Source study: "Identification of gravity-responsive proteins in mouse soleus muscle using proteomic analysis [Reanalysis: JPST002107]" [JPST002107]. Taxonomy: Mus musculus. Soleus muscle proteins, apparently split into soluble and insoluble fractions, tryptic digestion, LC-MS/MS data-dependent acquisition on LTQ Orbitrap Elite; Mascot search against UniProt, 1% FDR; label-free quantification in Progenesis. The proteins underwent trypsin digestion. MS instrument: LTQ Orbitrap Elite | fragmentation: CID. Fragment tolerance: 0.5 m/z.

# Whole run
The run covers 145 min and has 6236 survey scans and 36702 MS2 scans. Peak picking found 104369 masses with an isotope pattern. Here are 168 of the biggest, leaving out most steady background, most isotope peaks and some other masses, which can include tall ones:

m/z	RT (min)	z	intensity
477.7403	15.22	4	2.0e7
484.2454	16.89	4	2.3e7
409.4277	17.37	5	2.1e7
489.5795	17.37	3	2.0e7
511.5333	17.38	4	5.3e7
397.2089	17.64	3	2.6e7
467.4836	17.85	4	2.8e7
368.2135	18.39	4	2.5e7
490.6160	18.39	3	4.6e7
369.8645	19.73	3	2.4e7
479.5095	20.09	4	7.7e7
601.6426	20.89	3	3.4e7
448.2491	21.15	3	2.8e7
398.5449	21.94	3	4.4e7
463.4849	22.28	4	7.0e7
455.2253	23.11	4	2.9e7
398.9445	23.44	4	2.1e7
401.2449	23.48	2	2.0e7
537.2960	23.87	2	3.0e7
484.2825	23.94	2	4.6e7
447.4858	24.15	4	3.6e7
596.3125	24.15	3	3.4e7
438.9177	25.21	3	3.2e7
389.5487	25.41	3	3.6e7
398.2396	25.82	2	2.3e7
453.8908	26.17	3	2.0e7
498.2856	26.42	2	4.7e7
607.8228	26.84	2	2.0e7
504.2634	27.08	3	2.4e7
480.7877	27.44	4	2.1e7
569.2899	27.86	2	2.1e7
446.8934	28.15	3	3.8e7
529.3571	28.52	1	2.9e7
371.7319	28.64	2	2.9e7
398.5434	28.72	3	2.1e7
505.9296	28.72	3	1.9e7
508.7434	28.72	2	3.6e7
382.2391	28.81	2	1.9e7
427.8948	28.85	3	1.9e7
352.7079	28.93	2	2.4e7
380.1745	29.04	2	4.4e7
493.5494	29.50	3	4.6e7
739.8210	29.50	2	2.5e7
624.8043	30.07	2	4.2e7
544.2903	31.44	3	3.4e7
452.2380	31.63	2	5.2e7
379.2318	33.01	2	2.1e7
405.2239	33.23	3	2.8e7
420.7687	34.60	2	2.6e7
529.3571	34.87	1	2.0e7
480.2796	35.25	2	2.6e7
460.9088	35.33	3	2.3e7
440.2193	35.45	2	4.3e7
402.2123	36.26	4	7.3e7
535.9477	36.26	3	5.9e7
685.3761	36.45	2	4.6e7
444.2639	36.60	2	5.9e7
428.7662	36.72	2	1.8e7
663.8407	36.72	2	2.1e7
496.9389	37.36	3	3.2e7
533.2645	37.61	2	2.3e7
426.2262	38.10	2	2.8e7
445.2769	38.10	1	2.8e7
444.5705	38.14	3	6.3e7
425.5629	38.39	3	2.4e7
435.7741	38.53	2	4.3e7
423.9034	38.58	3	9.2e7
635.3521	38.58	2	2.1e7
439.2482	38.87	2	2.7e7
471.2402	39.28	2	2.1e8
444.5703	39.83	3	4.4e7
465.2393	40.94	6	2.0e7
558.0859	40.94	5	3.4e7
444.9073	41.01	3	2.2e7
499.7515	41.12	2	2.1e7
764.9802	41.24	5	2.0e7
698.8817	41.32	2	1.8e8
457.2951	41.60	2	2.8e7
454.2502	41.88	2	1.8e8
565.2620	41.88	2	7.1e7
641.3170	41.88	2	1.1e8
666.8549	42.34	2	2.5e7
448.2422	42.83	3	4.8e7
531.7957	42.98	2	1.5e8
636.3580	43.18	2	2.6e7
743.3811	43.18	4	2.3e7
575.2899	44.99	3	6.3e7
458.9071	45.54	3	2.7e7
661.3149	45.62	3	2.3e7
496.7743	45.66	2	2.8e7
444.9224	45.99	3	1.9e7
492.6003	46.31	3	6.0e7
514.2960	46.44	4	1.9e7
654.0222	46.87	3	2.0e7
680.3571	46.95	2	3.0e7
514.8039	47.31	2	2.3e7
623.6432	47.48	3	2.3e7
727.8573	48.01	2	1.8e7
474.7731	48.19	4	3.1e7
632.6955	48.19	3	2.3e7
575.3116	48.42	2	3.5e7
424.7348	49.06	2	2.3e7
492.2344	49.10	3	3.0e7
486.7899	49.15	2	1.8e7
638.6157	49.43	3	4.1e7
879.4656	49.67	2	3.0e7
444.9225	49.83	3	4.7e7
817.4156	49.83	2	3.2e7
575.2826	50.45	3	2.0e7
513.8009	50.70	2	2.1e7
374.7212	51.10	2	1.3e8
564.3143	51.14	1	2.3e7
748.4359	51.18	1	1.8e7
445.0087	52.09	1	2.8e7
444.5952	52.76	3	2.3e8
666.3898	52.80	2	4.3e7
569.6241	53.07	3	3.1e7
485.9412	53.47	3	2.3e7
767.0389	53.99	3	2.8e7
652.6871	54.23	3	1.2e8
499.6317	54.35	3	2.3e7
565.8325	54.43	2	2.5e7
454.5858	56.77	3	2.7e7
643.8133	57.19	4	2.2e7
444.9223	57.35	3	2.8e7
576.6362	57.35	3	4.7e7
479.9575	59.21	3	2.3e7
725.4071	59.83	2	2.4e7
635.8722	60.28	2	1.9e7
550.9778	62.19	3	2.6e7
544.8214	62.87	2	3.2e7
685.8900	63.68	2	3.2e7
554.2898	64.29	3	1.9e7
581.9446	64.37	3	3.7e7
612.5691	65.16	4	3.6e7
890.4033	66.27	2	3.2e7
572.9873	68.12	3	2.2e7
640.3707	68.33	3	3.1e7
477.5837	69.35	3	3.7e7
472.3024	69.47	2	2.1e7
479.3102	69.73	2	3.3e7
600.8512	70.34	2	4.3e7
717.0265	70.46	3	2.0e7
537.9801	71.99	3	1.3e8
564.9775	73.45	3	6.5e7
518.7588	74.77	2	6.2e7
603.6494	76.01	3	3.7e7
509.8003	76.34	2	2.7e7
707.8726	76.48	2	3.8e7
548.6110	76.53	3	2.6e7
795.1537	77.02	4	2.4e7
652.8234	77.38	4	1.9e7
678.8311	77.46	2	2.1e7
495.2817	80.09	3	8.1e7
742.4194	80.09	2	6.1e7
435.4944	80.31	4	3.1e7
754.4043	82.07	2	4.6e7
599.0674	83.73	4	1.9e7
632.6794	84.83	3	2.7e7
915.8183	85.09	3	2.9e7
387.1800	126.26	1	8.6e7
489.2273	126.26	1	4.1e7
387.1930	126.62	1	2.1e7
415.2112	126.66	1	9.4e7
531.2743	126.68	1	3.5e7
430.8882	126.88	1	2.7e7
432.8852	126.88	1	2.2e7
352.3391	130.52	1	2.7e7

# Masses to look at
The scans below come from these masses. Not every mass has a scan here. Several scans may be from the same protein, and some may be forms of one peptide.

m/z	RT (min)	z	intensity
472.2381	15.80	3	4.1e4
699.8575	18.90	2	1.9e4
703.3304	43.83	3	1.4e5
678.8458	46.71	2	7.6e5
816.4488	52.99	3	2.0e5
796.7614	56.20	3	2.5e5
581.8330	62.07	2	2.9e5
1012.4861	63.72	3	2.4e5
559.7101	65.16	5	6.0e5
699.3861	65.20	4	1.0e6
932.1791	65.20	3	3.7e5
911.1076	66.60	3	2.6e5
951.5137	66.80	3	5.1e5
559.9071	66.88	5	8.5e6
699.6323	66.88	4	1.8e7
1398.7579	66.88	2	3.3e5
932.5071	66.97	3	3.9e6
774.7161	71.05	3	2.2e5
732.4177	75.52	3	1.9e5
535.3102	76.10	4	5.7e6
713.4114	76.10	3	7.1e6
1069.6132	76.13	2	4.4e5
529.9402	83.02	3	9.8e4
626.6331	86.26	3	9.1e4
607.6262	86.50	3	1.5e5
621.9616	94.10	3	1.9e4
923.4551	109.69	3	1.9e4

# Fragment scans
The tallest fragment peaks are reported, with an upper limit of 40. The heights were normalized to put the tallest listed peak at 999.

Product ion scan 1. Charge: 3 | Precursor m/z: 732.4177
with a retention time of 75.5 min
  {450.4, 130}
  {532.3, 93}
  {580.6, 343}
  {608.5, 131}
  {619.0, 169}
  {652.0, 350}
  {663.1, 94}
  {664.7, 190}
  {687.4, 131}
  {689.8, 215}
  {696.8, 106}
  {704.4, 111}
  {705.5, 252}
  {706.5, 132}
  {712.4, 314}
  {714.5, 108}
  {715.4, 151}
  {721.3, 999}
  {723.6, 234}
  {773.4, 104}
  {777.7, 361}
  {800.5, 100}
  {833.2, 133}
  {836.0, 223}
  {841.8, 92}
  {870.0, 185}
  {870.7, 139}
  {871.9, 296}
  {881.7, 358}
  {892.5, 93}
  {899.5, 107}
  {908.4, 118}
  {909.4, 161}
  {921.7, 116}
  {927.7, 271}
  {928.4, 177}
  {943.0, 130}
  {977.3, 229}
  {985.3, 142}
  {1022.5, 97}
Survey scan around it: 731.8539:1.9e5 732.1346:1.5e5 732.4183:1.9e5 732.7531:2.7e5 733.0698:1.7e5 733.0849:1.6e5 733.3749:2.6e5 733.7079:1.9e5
Proposed peptide: ELVDGKLILTLTH[+57.0215]GSVVSTR, probability 35%
From: Fatty acid-binding protein, heart (Fabp3, P11404), if the peptide is right
Annotated peaks:
m/z 450.4: y8++
m/z 580.6: y16+++
m/z 619.0: y17+++
m/z 652.0: y18+++
m/z 664.7: y12++
m/z 687.4: y7-H2O
m/z 705.5: y7
m/z 706.5: y7 isotope
m/z 721.3: y13++
m/z 777.7: y14++
m/z 841.8: y15++
m/z 870.0: y16++
m/z 899.5: y8
m/z 927.7: y17++
m/z 977.3: y18++

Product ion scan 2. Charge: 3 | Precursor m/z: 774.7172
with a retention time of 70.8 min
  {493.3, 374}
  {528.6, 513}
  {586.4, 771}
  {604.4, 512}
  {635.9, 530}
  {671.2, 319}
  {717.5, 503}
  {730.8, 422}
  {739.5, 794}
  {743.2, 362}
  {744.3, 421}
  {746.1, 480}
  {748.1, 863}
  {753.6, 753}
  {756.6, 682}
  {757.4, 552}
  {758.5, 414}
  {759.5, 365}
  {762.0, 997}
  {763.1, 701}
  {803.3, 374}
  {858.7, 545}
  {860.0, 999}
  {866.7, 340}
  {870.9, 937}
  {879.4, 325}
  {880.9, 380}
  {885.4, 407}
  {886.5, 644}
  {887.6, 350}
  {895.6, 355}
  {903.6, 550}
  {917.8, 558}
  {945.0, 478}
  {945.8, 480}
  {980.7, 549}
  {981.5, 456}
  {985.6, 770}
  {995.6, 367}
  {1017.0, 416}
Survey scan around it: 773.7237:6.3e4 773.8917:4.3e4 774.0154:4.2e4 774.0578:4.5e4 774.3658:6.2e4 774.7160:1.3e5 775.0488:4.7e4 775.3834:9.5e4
Proposed peptide: RGTGGVDTAAVADVYD[+57.0215]ISNIDR, probability 20% or RGTGGVDTAAVAD[+57.0215]VYDISNIDR, probability 15%
The peaks do not settle the modification site.
From: Creatine kinase S-type, mitochondrial (Ckmt2, Q6P8J7), if the peptide is right
Annotated peaks (first sequence):
m/z 493.3: b11++
m/z 586.4: b13++
m/z 604.4: y5
m/z 635.9: b14++
m/z 717.5: y6 or b15++
m/z 860.0: b17++
m/z 886.5: b10
m/z 887.6: b10 isotope
m/z 903.6: b18++
m/z 985.6: b11
m/z 1017.0: b20++

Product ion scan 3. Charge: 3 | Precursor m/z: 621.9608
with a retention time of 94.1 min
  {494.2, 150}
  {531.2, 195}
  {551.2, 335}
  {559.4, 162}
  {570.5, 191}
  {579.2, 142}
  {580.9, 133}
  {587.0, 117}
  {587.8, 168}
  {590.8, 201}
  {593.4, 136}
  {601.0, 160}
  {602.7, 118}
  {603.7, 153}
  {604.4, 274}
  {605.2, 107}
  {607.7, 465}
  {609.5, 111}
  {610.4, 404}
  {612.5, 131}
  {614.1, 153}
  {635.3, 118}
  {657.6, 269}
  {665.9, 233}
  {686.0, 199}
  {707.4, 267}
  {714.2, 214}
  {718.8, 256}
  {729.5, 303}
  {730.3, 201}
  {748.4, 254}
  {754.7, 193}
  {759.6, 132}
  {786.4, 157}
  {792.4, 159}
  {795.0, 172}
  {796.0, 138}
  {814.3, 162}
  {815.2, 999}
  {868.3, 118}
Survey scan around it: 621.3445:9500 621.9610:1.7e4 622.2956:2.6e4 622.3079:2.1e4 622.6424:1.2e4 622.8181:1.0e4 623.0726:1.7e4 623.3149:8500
Proposed peptide: NFDDYMK[+43.0058]SLGVGFATR, probability 85%
From: Fatty acid-binding protein, heart (Fabp3, P11404)
Annotated peaks:
m/z 494.2: y4
m/z 551.2: y5
m/z 579.2: b9++
m/z 607.7: b10++
m/z 657.6: b11++
m/z 686.0: b12++
m/z 707.4: y7
m/z 759.6: b13++
m/z 795.0: b14++

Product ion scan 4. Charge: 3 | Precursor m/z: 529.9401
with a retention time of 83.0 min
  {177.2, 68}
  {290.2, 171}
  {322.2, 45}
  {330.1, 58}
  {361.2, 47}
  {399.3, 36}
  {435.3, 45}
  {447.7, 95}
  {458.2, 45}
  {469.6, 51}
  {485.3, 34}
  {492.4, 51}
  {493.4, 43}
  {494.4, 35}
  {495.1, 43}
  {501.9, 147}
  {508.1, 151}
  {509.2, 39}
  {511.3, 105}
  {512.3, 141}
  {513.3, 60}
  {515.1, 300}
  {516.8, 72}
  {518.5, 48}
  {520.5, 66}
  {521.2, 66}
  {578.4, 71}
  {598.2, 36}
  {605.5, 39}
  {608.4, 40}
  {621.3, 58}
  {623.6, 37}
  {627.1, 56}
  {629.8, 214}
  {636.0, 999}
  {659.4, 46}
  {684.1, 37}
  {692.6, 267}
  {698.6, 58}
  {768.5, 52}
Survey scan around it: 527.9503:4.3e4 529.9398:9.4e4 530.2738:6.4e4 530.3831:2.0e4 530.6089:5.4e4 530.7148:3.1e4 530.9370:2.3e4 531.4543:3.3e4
Proposed peptide: [+57.0215]-FLDTAFDLDAFKK, probability 85%
From: 2-oxoglutarate dehydrogenase complex component E1 (Ogdh, Q60597)
Annotated peaks:
m/z 290.2: a2
m/z 361.2: y6++
m/z 492.4: y8++
m/z 578.4: y10++
m/z 608.4: y5
m/z 636.0: y11++
m/z 692.6: y12++

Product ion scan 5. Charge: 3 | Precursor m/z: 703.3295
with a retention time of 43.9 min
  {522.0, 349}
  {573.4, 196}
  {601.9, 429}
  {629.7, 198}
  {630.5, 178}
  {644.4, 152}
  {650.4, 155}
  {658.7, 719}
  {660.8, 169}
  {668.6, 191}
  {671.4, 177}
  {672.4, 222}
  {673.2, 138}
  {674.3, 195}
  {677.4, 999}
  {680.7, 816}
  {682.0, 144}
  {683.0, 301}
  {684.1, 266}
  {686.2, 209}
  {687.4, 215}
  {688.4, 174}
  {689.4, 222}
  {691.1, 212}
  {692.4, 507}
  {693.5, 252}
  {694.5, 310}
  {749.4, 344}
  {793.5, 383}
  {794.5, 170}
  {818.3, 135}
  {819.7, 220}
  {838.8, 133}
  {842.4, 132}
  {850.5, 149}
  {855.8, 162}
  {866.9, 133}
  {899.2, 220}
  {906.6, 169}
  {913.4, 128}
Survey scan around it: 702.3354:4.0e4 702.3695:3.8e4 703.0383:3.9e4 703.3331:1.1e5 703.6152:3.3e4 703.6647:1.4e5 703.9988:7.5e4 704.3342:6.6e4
Proposed peptide: [+57.0215]-KHNNC[+57.0215]MAEC[+57.0215]LTPTIYAK, probability 15% or KH[+57.0215]NNC[+57.0215]MAEC[+57.0215]LTPTIYAK, probability 10% or K[+57.0215]HNNC[+57.0215]MAEC[+57.0215]LTPTIYAK, probability 10%
The peaks do not settle the modification site.
From: Creatine kinase S-type, mitochondrial (Ckmt2, Q6P8J7), if the peptide is right
Annotated peaks (first sequence):
m/z 522.0: b8++
m/z 601.9: b9++
m/z 658.7: b10++
m/z 692.4: y6
m/z 693.5: y6 isotope
m/z 793.5: y7
m/z 794.5: y7 isotope
m/z 842.4: b6
m/z 906.6: y8
m/z 913.4: b7

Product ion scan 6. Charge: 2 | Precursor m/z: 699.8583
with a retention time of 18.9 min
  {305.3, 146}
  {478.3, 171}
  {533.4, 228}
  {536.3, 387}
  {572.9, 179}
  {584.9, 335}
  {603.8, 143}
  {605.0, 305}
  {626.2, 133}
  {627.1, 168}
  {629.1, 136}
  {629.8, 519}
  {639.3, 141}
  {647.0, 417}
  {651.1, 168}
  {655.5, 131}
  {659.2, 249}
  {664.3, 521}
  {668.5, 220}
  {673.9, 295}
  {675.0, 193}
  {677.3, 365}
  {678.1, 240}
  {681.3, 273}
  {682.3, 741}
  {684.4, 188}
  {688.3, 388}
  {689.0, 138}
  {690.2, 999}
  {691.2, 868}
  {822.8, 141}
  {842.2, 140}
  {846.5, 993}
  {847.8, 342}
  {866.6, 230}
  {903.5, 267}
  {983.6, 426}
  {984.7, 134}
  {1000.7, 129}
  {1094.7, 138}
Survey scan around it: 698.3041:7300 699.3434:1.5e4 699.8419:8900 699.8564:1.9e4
Proposed peptide: VMK[+57.0215]HPTDLDASK, probability 45% or [+57.0215]-VMKHPTDLDASK, probability 15%
The peaks do not settle the modification site.
From: Creatine kinase S-type, mitochondrial (Ckmt2, Q6P8J7), if the peptide is right
Annotated peaks (first sequence):
m/z 305.3: y3
m/z 533.4: y5
m/z 536.3: b4-NH3
m/z 584.9: y10++
m/z 627.1: b11++
m/z 846.5: y8
m/z 866.6: b7
m/z 983.6: y9
m/z 984.7: y9 isotope
m/z 1094.7: b9

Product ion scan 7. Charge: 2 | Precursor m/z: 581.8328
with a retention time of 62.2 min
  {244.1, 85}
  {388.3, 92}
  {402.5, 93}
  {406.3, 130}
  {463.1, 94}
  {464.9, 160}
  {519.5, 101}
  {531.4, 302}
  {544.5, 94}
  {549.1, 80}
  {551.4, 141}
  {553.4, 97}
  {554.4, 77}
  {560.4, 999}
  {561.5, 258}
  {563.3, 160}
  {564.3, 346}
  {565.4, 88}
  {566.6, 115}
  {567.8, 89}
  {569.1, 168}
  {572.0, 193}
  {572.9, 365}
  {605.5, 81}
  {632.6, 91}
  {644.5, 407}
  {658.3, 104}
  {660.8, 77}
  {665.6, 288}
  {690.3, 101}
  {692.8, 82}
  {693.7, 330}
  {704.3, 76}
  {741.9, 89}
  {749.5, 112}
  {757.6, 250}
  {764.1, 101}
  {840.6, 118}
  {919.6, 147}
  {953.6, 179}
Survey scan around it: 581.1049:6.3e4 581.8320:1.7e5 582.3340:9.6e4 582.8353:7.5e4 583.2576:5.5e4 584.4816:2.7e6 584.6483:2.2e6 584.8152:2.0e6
Proposed peptide: FSK[+43.0058]ILENLR, probability 85%
From: Creatine kinase S-type, mitochondrial (Ckmt2, Q6P8J7)
Annotated peaks:
m/z 388.3: b3-H2O
m/z 406.3: b3
m/z 464.9: y7++
m/z 519.5: b4
m/z 531.4: y4
m/z 572.9: precursor-H2O++
m/z 632.6: b5
m/z 644.5: y5
m/z 757.6: y6

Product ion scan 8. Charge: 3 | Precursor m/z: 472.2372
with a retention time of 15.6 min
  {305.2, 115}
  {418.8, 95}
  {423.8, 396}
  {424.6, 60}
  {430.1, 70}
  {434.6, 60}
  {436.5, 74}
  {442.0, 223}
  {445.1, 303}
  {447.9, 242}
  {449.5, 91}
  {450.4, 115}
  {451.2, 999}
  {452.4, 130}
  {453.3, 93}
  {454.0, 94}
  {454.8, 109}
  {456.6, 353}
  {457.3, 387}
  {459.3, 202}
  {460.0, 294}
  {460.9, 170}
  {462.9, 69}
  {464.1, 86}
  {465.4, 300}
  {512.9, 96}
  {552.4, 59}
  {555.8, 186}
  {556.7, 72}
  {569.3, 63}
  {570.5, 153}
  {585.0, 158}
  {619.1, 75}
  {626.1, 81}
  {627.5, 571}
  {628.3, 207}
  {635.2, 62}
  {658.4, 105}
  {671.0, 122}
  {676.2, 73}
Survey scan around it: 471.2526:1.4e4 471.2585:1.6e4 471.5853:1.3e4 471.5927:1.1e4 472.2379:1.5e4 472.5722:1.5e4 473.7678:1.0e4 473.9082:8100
Proposed peptide: VM[+15.9949]KH[+57.0215]PTDLDASK, probability 25% or VM[+15.9949]K[+57.0215]HPTDLDASK, probability 25%
The peaks do not settle the modification site.
From: Creatine kinase S-type, mitochondrial (Ckmt2, Q6P8J7), if the peptide is right
Annotated peaks (first sequence):
m/z 305.2: y3
m/z 423.8: y8++ or b11+++
m/z 442.0: b7++
m/z 552.4: b4-NH3
m/z 555.8: b9++
m/z 569.3: b4
m/z 585.0: y10++
m/z 658.4: y11++

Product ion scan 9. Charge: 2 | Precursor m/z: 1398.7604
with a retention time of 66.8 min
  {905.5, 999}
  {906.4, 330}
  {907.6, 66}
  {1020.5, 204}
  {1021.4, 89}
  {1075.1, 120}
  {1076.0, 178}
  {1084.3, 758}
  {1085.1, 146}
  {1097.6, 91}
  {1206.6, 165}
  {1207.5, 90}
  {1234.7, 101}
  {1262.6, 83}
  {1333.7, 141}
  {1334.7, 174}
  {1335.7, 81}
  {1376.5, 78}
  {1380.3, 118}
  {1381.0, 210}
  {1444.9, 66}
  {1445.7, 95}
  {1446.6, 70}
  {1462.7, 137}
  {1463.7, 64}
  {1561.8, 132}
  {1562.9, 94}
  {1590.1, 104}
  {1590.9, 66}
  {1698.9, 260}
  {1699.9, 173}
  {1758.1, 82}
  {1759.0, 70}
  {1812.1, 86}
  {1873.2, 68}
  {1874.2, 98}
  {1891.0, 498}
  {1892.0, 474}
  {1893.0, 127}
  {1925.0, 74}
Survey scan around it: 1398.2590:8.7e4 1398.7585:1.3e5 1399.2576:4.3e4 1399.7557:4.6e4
Proposed peptide: SLVTLDGGKLIHVQKWN[+0.9840]GQETTLTR isolated at M+1, probability 80%
From: Fatty acid-binding protein, heart (Fabp3, P11404), if the peptide is right
Annotated peaks:
m/z 905.5: y8
m/z 906.4: y8 isotope
m/z 1020.5: y9
m/z 1021.4: y9 isotope
m/z 1075.1: y19-H2O++
m/z 1084.3: y19++
m/z 1097.6: b11
m/z 1206.6: y10
m/z 1207.5: y10 isotope
m/z 1234.7: b12
m/z 1333.7: b13
m/z 1334.7: y11
m/z 1335.7: y11 isotope
m/z 1444.9: b14-NH3
m/z 1445.7: y12-NH3
m/z 1446.6: y12-NH3 isotope
m/z 1462.7: y12
m/z 1463.7: y12 isotope
m/z 1561.8: y13
m/z 1562.9: y13 isotope
m/z 1698.9: y14
m/z 1699.9: y14 isotope
m/z 1812.1: y15
m/z 1873.2: b17-H2O
m/z 1891.0: b17
m/z 1892.0: b17 isotope
m/z 1925.0: y16

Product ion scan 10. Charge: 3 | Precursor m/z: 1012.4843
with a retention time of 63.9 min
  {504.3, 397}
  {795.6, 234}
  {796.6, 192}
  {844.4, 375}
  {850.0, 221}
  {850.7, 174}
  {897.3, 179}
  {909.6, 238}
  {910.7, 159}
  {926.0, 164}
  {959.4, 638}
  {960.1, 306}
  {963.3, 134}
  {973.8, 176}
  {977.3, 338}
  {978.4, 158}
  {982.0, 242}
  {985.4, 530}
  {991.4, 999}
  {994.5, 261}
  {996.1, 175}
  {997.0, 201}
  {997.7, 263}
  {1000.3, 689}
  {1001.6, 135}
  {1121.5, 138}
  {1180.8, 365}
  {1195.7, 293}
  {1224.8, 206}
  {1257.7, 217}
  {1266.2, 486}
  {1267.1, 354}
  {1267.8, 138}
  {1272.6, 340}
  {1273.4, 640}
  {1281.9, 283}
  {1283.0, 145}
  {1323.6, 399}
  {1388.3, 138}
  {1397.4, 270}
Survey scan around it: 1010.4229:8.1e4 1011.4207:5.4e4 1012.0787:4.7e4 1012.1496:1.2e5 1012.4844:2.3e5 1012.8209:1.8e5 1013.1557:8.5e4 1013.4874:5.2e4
Proposed peptide: NKM[+15.9949]TPSGYTLDQC[+57.0215]IQTGVDNPGHPFIK isolated at M+1, probability 85%
From: Creatine kinase S-type, mitochondrial (Ckmt2, Q6P8J7)
Annotated peaks:
m/z 504.3: y4
m/z 795.6: y7
m/z 897.3: y16-H2O++
m/z 909.6: y8
m/z 910.7: y8 isotope
m/z 1180.8: y11 or y21++
m/z 1224.8: b11
m/z 1266.2: b23++
m/z 1272.6: y23++
m/z 1281.9: y12
m/z 1283.0: y12 isotope
m/z 1323.6: y24++

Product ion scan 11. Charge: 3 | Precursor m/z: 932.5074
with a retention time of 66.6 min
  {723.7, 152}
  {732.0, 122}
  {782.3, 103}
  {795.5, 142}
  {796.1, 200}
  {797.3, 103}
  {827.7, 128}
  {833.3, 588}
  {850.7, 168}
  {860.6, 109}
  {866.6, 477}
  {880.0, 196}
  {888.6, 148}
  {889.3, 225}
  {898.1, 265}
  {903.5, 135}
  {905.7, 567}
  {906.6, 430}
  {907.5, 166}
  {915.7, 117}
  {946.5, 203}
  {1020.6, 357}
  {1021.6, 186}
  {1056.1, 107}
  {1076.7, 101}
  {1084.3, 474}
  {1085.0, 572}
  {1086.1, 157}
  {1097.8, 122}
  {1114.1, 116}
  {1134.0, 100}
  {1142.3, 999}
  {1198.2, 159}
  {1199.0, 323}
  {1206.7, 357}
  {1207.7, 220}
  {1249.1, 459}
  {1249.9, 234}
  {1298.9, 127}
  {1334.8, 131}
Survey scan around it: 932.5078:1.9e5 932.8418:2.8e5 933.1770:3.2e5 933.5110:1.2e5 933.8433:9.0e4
Proposed peptide: SLVTLDGGKLIHVQKWN[+0.9840]GQETTLTR, probability 85%
From: Fatty acid-binding protein, heart (Fabp3, P11404)
Annotated peaks:
m/z 795.5: b15++
m/z 888.6: b16++ or y8-NH3
m/z 905.7: y8
m/z 946.5: b17++
m/z 1020.6: y9
m/z 1021.6: y9 isotope
m/z 1084.3: y19++
m/z 1097.8: b11
m/z 1198.2: y21++
m/z 1206.7: y10
m/z 1207.7: y10 isotope
m/z 1249.1: y22++
m/z 1334.8: y11

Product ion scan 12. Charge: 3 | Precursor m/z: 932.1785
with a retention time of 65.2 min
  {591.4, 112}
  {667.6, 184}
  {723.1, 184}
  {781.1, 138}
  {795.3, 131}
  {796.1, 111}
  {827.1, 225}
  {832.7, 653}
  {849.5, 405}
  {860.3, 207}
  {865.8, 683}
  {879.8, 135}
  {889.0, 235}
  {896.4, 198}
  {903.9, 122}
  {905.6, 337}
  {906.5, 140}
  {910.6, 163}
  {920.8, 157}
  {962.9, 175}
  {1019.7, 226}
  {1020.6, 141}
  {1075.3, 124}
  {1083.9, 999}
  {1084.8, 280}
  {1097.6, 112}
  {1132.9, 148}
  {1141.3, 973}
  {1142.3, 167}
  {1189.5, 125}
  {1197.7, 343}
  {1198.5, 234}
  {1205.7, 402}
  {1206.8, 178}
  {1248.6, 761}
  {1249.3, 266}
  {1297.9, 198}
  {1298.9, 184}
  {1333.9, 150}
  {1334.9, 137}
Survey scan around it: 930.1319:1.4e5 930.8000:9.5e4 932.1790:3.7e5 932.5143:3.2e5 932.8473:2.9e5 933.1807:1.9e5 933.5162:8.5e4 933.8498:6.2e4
Relative to scan 11, this peptide measures about 0.99 Da lighter. Shared peaks include that scan's b11, y8, y19++ and y22++.
Proposed peptide: SLVTLDGGKLIHVQKWNGQETTLTR, probability 99%
From: Fatty acid-binding protein, heart (Fabp3, P11404)
Annotated peaks:
m/z 591.4: y5
m/z 667.6: b13++ or y11++
m/z 781.1: y13++
m/z 832.7: y22+++
m/z 849.5: y14++
m/z 865.8: y23+++
m/z 879.8: b16-H2O++
m/z 889.0: b16++
m/z 905.6: y8
m/z 906.5: y8 isotope
m/z 962.9: y16++
m/z 1019.7: y9
m/z 1020.6: y9 isotope
m/z 1083.9: y19++
m/z 1097.6: b11
m/z 1141.3: y20++
m/z 1197.7: y21++
m/z 1205.7: y10
m/z 1206.8: y10 isotope
m/z 1248.6: y22++
m/z 1297.9: y23++
m/z 1333.9: y11 or b13

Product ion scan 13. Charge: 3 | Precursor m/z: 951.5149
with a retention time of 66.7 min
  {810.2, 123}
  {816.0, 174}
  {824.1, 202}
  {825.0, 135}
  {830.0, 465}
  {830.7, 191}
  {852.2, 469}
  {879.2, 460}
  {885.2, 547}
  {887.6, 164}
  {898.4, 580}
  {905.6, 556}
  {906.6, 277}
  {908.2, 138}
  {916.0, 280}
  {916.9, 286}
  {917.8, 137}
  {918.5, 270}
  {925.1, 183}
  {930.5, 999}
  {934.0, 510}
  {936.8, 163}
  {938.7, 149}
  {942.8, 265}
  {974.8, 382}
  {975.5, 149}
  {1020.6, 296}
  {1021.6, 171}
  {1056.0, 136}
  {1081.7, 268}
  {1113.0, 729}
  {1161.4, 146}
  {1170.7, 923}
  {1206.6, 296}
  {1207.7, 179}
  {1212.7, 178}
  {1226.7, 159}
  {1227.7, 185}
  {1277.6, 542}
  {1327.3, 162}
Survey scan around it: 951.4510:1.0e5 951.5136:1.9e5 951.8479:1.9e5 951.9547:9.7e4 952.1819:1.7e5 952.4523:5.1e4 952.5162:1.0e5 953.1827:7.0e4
Proposed peptide: SLVTLDGGKLIHVQK[+58.0055]WNGQETTLTR, probability 25% or SLVTLDGGK[+58.0055]LIHVQKWNGQETTLTR, probability 15%
The peaks do not settle the modification site.
From: Fatty acid-binding protein, heart (Fabp3, P11404), if the peptide is right
Annotated peaks (first sequence):
m/z 810.2: y13++
m/z 852.2: y22+++
m/z 885.2: y23+++
m/z 905.6: y8
m/z 906.6: y8 isotope
m/z 974.8: b17++
m/z 1056.0: y17++
m/z 1113.0: y19++
m/z 1226.7: y21++
m/z 1277.6: y22++

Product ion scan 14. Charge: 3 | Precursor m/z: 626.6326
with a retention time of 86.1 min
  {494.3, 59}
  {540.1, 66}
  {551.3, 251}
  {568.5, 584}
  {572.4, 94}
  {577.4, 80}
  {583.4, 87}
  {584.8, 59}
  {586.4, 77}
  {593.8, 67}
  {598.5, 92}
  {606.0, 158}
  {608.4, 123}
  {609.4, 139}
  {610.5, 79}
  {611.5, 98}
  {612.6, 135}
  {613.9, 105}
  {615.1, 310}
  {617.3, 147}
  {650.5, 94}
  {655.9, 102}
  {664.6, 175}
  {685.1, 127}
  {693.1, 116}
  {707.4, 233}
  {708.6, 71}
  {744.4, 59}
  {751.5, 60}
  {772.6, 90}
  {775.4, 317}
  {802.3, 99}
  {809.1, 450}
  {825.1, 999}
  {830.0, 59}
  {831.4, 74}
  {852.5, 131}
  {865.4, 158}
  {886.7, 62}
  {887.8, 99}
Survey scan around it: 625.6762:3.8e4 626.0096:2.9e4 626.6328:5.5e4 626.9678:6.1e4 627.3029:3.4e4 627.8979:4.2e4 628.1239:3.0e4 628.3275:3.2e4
Proposed peptide: NFDDYMK[+57.0215]SLGVGFATR, probability 35% or NFDDYM[+57.0215]KSLGVGFATR, probability 25% or NFDD[+57.0215]YMKSLGVGFATR, probability 10%
The peaks do not settle the modification site.
From: Fatty acid-binding protein, heart (Fabp3, P11404), if the peptide is right
Annotated peaks (first sequence):
m/z 494.3: y4
m/z 551.3: y5
m/z 586.4: b9++
m/z 606.0: b10-H2O++
m/z 612.6: y11++
m/z 615.1: b10++
m/z 650.5: y6
m/z 664.6: b11++
m/z 693.1: b12++
m/z 707.4: y7
m/z 708.6: y7 isotope
m/z 751.5: y13++
m/z 809.1: y14++
m/z 852.5: b15++

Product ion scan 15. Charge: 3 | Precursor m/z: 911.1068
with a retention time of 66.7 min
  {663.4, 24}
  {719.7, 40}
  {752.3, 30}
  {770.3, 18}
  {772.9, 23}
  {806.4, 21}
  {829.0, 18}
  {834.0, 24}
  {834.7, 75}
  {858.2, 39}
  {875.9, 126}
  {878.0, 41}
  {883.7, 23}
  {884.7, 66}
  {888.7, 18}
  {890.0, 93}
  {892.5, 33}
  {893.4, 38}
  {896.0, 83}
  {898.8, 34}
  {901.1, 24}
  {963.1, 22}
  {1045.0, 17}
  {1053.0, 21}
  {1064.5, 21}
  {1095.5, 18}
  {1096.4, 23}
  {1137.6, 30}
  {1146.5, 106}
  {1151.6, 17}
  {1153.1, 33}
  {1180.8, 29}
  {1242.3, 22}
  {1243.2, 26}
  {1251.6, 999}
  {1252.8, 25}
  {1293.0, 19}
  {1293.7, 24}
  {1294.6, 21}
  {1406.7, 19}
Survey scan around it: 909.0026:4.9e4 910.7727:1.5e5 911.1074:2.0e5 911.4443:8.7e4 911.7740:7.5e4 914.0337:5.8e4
Proposed peptide: TKPIWTRN[+0.9840]PDDITQEEYGEFYK, probability 80%
From: Heat shock protein HSP 90-beta (Hsp90ab1, P11499), if the peptide is right
Annotated peaks:
m/z 806.4: y6
m/z 883.7: b7
m/z 890.0: b15-H2O++
m/z 1064.5: y8
m/z 1146.5: y18++
m/z 1251.6: y20++
m/z 1406.7: y11

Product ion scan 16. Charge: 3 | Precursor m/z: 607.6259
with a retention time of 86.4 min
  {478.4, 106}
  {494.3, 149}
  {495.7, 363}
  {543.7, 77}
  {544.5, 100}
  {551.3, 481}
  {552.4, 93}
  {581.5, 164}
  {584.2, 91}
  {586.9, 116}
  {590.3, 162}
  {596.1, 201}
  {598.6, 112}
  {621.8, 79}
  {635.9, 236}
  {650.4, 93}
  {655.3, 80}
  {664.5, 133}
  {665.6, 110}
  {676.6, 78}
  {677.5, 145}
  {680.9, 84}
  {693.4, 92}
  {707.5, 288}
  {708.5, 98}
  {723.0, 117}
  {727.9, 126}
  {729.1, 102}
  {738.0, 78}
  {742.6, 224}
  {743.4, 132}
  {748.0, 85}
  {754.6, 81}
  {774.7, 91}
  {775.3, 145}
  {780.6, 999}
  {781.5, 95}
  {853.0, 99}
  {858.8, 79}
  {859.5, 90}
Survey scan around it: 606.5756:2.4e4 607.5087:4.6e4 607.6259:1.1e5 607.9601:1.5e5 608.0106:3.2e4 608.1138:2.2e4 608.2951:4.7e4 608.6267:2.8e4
Compared with scan 3, the neutral mass is about 43.00 Da lighter. Recurring here: scan 3's y4, y5 and y7. Moved by the same mass, divided by the ion's charge: that scan's b11++ to 635.9, b12++ to 664.5, b13++ to 738.0.
Proposed peptide: NFDDYMKSLGVGFATR, probability 99%
From: Fatty acid-binding protein, heart (Fabp3, P11404)
Annotated peaks:
m/z 494.3: y4
m/z 551.3: y5
m/z 552.4: y5 isotope
m/z 584.2: y11++
m/z 635.9: b11++
m/z 650.4: y6
m/z 655.3: b5
m/z 664.5: b12++
m/z 707.5: y7
m/z 708.5: y7 isotope
m/z 723.0: y13++
m/z 738.0: b13++
m/z 780.6: y14++

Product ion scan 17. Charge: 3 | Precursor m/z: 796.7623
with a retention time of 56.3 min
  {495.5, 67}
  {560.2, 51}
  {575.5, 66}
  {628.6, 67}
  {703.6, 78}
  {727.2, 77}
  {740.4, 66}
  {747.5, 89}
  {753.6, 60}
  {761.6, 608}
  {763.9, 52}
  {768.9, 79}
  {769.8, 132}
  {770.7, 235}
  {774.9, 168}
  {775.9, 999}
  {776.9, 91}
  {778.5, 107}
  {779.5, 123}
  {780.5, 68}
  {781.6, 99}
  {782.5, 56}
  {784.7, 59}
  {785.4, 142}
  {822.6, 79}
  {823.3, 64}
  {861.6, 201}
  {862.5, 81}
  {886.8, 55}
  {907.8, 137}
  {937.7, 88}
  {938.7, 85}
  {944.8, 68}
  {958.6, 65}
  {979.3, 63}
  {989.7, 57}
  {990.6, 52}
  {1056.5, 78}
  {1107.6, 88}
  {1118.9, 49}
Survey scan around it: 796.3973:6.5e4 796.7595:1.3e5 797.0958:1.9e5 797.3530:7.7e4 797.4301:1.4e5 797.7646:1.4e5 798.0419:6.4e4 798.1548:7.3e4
Proposed peptide: [-17.0265]-QVASM[+15.9949]TKPTTIIEKNGDTITIK, probability 90%
From: Fatty acid-binding protein, heart (Fabp3, P11404)
Annotated peaks:
m/z 495.5: y9++
m/z 575.5: y5
m/z 747.5: y7
m/z 822.6: y15++
m/z 861.6: y8
m/z 862.5: y8 isotope
m/z 907.8: b17++
m/z 989.7: y9

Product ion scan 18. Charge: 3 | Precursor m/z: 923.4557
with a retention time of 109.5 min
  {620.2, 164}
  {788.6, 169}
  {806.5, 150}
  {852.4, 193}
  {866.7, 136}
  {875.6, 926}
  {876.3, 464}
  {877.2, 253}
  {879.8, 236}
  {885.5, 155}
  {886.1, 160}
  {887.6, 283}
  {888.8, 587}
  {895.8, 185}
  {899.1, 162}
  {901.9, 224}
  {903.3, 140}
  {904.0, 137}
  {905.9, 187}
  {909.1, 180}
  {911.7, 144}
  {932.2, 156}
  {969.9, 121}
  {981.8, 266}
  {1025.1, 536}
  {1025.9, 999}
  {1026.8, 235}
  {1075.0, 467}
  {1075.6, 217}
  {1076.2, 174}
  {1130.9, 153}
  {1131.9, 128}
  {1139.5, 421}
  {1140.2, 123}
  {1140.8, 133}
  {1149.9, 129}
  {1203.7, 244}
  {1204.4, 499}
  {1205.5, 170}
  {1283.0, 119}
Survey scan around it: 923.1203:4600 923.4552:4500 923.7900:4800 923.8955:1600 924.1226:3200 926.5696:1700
Proposed peptide: [+43.0058]-ATFEEVSVLGFEEFDKAVKEHEGK, probability 70%
From: Thioredoxin domain-containing protein 17 (Txndc17, Q9CQM5), if the peptide is right
Annotated peaks:
m/z 875.6: y15++
m/z 932.2: y16++
m/z 981.8: y17++
m/z 1025.1: y18++
m/z 1075.0: y19++
m/z 1139.5: y20++
m/z 1203.7: y21++
m/z 1283.0: b22++

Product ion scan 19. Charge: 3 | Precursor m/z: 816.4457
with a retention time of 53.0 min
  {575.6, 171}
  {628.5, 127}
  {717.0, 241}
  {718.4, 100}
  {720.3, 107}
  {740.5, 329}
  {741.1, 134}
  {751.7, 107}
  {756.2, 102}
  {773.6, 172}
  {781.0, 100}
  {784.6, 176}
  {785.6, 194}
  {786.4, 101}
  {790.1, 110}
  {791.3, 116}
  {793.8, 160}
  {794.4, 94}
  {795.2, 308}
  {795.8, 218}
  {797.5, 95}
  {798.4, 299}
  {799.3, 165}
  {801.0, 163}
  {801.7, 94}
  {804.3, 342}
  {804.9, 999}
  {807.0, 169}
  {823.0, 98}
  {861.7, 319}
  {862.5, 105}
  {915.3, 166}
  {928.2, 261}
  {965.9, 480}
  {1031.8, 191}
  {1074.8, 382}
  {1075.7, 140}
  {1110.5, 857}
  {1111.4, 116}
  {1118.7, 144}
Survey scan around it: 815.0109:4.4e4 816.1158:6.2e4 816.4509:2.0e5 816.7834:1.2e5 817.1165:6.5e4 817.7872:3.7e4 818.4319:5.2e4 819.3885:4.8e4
Proposed peptide: QVASMTK[+58.0055]PTTIIEKNGDTITIK, probability 35%
From: Fatty acid-binding protein, heart (Fabp3, P11404), if the peptide is right
Annotated peaks:
m/z 575.6: y5
m/z 741.1: y20+++
m/z 861.7: y8
m/z 862.5: y8 isotope
m/z 1031.8: y18++
m/z 1110.5: y20++
m/z 1118.7: y10

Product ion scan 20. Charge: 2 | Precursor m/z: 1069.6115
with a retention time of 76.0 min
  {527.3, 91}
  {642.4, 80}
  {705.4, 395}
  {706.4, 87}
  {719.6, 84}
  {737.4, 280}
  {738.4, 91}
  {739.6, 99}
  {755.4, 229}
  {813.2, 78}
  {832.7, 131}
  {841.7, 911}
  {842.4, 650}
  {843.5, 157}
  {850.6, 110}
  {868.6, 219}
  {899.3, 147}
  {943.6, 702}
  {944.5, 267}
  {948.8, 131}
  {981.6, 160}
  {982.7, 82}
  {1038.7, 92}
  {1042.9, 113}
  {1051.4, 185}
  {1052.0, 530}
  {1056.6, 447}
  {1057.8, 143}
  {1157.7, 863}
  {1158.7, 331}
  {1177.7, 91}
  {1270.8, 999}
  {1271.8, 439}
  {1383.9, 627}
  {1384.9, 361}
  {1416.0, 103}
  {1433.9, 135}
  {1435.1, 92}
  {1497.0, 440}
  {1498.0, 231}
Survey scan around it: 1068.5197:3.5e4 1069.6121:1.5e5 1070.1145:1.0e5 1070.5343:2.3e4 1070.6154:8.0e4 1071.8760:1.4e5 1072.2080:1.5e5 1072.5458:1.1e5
Proposed peptide: ELVDGKLILTLTHGSVVSTR, probability 99%
From: Fatty acid-binding protein, heart (Fabp3, P11404)
Annotated peaks:
m/z 642.4: b6
m/z 705.4: y7
m/z 706.4: y7 isotope
m/z 737.4: b7-H2O
m/z 755.4: b7
m/z 813.2: y15++
m/z 832.7: y16-H2O++
m/z 841.7: y16++
m/z 850.6: b8-H2O
m/z 868.6: b8
m/z 899.3: y17++
m/z 943.6: y9
m/z 944.5: y9 isotope
m/z 948.8: y18++
m/z 981.6: b9
m/z 982.7: b9 isotope
m/z 1038.7: y10-H2O
m/z 1056.6: y10
m/z 1057.8: y10 isotope
m/z 1157.7: y11
m/z 1158.7: y11 isotope
m/z 1177.7: b11-H2O
m/z 1270.8: y12
m/z 1271.8: y12 isotope
m/z 1383.9: y13
m/z 1384.9: y13 isotope
m/z 1416.0: b13-H2O
m/z 1433.9: b13
m/z 1497.0: y14
m/z 1498.0: y14 isotope

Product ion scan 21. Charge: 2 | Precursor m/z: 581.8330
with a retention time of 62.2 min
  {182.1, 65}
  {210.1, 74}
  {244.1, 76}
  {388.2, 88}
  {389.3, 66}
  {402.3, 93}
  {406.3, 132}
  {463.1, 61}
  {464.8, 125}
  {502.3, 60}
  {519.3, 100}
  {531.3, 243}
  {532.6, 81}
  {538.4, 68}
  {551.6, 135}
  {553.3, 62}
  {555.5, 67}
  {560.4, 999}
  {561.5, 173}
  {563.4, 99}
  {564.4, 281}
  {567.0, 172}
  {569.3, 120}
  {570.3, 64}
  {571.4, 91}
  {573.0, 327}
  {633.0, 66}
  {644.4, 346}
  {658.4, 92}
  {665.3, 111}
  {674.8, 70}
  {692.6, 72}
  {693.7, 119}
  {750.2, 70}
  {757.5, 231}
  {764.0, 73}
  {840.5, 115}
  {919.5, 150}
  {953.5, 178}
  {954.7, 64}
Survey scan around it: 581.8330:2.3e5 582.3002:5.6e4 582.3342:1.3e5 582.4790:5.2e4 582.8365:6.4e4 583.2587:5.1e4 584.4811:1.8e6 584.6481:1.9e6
The same precursor as scan 7 and at about the same time. Recurring here: that scan's b3, b4, y4, y5, y6 and y7++.
Proposed peptide: FSK[+43.0058]ILENLR, probability 85%
From: Creatine kinase S-type, mitochondrial (Ckmt2, Q6P8J7)
Annotated peaks:
m/z 388.2: b3-H2O
m/z 402.3: y3
m/z 406.3: b3
m/z 464.8: y7++
m/z 502.3: b4-NH3
m/z 519.3: b4
m/z 531.3: y4
m/z 573.0: precursor-H2O++
m/z 644.4: y5
m/z 757.5: y6

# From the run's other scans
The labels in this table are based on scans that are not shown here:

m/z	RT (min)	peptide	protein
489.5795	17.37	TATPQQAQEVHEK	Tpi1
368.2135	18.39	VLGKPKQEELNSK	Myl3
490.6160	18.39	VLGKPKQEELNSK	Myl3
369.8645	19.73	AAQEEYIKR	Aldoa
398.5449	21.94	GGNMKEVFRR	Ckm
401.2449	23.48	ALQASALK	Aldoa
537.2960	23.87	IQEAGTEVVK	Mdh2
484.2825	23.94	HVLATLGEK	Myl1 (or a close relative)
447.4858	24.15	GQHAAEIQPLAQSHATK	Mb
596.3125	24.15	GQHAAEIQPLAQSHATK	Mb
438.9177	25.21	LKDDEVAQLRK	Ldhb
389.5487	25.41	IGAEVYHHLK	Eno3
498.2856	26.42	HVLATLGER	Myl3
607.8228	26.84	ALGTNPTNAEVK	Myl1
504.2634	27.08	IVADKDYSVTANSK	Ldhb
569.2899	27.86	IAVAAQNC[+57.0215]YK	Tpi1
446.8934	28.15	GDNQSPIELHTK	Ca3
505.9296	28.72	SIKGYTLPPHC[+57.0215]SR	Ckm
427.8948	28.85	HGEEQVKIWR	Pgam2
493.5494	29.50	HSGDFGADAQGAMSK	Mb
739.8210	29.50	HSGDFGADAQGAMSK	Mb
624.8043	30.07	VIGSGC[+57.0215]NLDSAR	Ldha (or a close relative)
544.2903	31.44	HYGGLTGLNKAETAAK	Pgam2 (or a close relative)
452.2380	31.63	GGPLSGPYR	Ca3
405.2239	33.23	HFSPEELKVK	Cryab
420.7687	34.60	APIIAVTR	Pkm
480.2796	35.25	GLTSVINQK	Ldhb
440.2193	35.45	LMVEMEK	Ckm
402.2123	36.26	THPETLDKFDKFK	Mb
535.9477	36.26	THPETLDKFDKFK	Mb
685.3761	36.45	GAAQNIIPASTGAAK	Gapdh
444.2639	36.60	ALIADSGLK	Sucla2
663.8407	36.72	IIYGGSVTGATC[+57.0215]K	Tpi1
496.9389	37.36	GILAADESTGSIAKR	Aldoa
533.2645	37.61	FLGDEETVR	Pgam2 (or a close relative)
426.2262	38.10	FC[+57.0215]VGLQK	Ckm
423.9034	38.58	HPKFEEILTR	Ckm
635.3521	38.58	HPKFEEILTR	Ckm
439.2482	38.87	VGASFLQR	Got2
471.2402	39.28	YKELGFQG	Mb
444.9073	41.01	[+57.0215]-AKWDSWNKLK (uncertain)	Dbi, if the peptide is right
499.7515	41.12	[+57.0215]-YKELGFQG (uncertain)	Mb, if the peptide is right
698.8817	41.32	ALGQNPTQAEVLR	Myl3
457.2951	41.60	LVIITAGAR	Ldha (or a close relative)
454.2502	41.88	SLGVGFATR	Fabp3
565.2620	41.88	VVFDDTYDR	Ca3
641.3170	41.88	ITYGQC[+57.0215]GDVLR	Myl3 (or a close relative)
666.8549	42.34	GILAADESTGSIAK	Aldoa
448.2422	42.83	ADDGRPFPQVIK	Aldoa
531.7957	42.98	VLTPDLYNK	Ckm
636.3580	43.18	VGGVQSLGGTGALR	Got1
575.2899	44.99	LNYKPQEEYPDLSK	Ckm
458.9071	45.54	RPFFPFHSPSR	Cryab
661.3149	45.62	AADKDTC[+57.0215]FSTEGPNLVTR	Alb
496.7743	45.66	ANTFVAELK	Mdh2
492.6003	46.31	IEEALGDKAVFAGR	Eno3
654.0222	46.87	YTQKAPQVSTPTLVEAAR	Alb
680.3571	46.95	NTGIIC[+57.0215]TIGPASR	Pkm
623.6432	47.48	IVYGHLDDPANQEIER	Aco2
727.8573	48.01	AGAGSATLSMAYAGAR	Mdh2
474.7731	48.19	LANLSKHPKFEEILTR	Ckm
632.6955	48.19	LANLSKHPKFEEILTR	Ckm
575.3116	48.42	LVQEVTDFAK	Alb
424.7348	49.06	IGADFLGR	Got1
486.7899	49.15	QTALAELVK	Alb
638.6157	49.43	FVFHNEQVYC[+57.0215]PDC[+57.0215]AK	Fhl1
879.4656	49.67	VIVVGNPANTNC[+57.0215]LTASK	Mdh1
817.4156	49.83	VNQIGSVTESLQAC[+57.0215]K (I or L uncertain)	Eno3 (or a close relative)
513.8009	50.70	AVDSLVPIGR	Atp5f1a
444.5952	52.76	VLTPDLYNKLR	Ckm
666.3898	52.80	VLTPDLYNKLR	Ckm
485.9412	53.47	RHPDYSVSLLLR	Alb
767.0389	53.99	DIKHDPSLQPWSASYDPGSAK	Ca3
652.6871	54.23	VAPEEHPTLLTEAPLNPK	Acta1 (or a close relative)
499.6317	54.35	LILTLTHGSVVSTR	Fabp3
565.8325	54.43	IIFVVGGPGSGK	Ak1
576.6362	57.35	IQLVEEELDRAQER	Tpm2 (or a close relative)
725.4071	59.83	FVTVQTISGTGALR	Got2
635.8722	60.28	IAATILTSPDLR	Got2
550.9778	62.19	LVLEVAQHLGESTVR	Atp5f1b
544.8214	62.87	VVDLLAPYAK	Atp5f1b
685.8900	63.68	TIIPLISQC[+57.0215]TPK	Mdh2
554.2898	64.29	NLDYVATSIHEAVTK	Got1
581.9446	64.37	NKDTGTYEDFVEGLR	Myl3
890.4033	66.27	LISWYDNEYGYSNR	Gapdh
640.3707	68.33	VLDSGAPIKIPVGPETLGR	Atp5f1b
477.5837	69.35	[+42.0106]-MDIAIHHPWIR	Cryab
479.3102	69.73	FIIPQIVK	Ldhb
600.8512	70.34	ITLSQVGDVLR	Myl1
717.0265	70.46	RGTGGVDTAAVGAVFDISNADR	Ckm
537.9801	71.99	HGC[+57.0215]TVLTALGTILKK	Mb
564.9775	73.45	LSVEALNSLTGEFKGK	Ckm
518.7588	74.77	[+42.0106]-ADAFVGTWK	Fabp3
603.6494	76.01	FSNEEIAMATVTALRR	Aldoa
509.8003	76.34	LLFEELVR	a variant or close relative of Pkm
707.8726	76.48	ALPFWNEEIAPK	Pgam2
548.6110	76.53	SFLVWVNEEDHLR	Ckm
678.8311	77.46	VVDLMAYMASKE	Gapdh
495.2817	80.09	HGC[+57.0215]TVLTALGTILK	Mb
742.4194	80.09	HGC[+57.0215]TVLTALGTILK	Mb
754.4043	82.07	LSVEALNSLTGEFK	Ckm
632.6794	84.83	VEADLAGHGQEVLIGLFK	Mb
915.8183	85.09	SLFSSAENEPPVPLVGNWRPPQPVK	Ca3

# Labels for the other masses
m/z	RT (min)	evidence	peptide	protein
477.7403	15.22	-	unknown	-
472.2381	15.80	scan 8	VM[+15.9949]KH[+57.0215]PTDLDASK (only a guess)	Ckmt2, if the peptide is right
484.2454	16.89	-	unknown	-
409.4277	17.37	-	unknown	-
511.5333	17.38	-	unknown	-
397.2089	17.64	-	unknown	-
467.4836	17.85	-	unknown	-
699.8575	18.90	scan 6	VMK[+57.0215]HPTDLDASK (only a guess)	Ckmt2, if the peptide is right
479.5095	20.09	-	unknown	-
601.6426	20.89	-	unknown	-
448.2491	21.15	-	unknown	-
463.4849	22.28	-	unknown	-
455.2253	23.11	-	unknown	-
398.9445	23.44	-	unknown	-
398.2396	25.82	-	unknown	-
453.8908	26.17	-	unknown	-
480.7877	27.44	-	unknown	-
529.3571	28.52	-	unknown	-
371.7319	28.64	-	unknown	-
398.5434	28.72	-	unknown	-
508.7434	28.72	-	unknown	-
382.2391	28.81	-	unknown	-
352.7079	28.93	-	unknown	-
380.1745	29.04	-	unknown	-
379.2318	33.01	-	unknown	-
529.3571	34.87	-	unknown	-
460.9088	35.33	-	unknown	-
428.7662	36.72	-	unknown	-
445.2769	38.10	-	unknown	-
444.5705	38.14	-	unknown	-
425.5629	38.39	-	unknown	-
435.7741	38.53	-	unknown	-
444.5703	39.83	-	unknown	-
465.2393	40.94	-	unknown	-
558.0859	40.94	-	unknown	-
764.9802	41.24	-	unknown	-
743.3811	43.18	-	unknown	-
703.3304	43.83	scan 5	[+57.0215]-KHNNC[+57.0215]MAEC[+57.0215]LTPTIYAK (only a guess)	Ckmt2, if the peptide is right
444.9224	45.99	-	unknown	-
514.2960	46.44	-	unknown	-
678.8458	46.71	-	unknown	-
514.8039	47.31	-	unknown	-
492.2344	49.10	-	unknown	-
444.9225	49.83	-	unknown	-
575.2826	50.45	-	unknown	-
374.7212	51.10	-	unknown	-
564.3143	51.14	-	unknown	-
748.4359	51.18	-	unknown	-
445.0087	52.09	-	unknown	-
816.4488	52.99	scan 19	QVASMTK[+58.0055]PTTIIEKNGDTITIK (only a guess)	Fabp3, if the peptide is right
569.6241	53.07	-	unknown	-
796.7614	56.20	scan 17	[-17.0265]-QVASM[+15.9949]TKPTTIIEKNGDTITIK	Fabp3
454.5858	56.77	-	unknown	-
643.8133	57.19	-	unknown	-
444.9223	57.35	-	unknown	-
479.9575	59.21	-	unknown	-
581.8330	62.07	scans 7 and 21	FSK[+43.0058]ILENLR	Ckmt2
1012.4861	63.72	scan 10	NKM[+15.9949]TPSGYTLDQC[+57.0215]IQTGVDNPGHPFIK isolated at M+1	Ckmt2
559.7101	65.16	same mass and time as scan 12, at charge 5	SLVTLDGGKLIHVQKWNGQETTLTR	Fabp3
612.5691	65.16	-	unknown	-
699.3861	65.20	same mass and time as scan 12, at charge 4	SLVTLDGGKLIHVQKWNGQETTLTR	Fabp3
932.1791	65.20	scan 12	SLVTLDGGKLIHVQKWNGQETTLTR	Fabp3
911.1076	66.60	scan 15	TKPIWTRN[+0.9840]PDDITQEEYGEFYK (uncertain)	Hsp90ab1, if the peptide is right
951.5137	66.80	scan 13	SLVTLDGGKLIHVQK[+58.0055]WNGQETTLTR (only a guess)	Fabp3, if the peptide is right
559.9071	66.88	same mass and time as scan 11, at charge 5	SLVTLDGGKLIHVQKWN[+0.9840]GQETTLTR	Fabp3
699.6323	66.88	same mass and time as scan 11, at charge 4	SLVTLDGGKLIHVQKWN[+0.9840]GQETTLTR	Fabp3
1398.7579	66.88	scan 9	SLVTLDGGKLIHVQKWN[+0.9840]GQETTLTR isolated at M+1 (uncertain)	Fabp3, if the peptide is right
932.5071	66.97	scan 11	SLVTLDGGKLIHVQKWN[+0.9840]GQETTLTR	Fabp3
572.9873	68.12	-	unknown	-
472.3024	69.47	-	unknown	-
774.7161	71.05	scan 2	RGTGGVDTAAVADVYD[+57.0215]ISNIDR (only a guess)	Ckmt2, if the peptide is right
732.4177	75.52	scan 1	ELVDGKLILTLTH[+57.0215]GSVVSTR (only a guess)	Fabp3, if the peptide is right
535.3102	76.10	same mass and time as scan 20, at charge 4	ELVDGKLILTLTHGSVVSTR	Fabp3
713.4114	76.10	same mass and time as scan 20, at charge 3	ELVDGKLILTLTHGSVVSTR	Fabp3
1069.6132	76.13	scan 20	ELVDGKLILTLTHGSVVSTR	Fabp3
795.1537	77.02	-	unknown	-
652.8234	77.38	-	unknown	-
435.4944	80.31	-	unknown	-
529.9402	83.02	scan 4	[+57.0215]-FLDTAFDLDAFKK	Ogdh
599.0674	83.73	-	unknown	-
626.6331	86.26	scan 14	NFDDYMK[+57.0215]SLGVGFATR (only a guess)	Fabp3, if the peptide is right
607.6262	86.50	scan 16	NFDDYMKSLGVGFATR	Fabp3
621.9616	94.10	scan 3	NFDDYMK[+43.0058]SLGVGFATR	Fabp3
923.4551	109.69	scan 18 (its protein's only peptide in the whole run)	[+43.0058]-ATFEEVSVLGFEEFDKAVKEHEGK (uncertain)	Txndc17, if the peptide is right (rests on one peptide)
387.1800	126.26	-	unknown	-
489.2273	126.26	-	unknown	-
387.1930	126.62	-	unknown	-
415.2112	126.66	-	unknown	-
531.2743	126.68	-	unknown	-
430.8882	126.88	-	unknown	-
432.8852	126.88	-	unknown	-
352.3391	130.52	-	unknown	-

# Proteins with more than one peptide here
- Scans 3, 11, 12, 16, 17 and 20: 4 peptides of Fatty acid-binding protein, heart (Fabp3, P11404). These scans cover residues 16-53 and 83-127 of its 133 residues. Scans 1, 9, 13, 14 and 19 may belong here too.
- Scans 7, 10 and 21: 2 peptides of Creatine kinase S-type, mitochondrial (Ckmt2, Q6P8J7). These scans cover residues 78-104 and 342-350 of its 419 residues. Scans 2, 5, 6 and 8 may belong here too.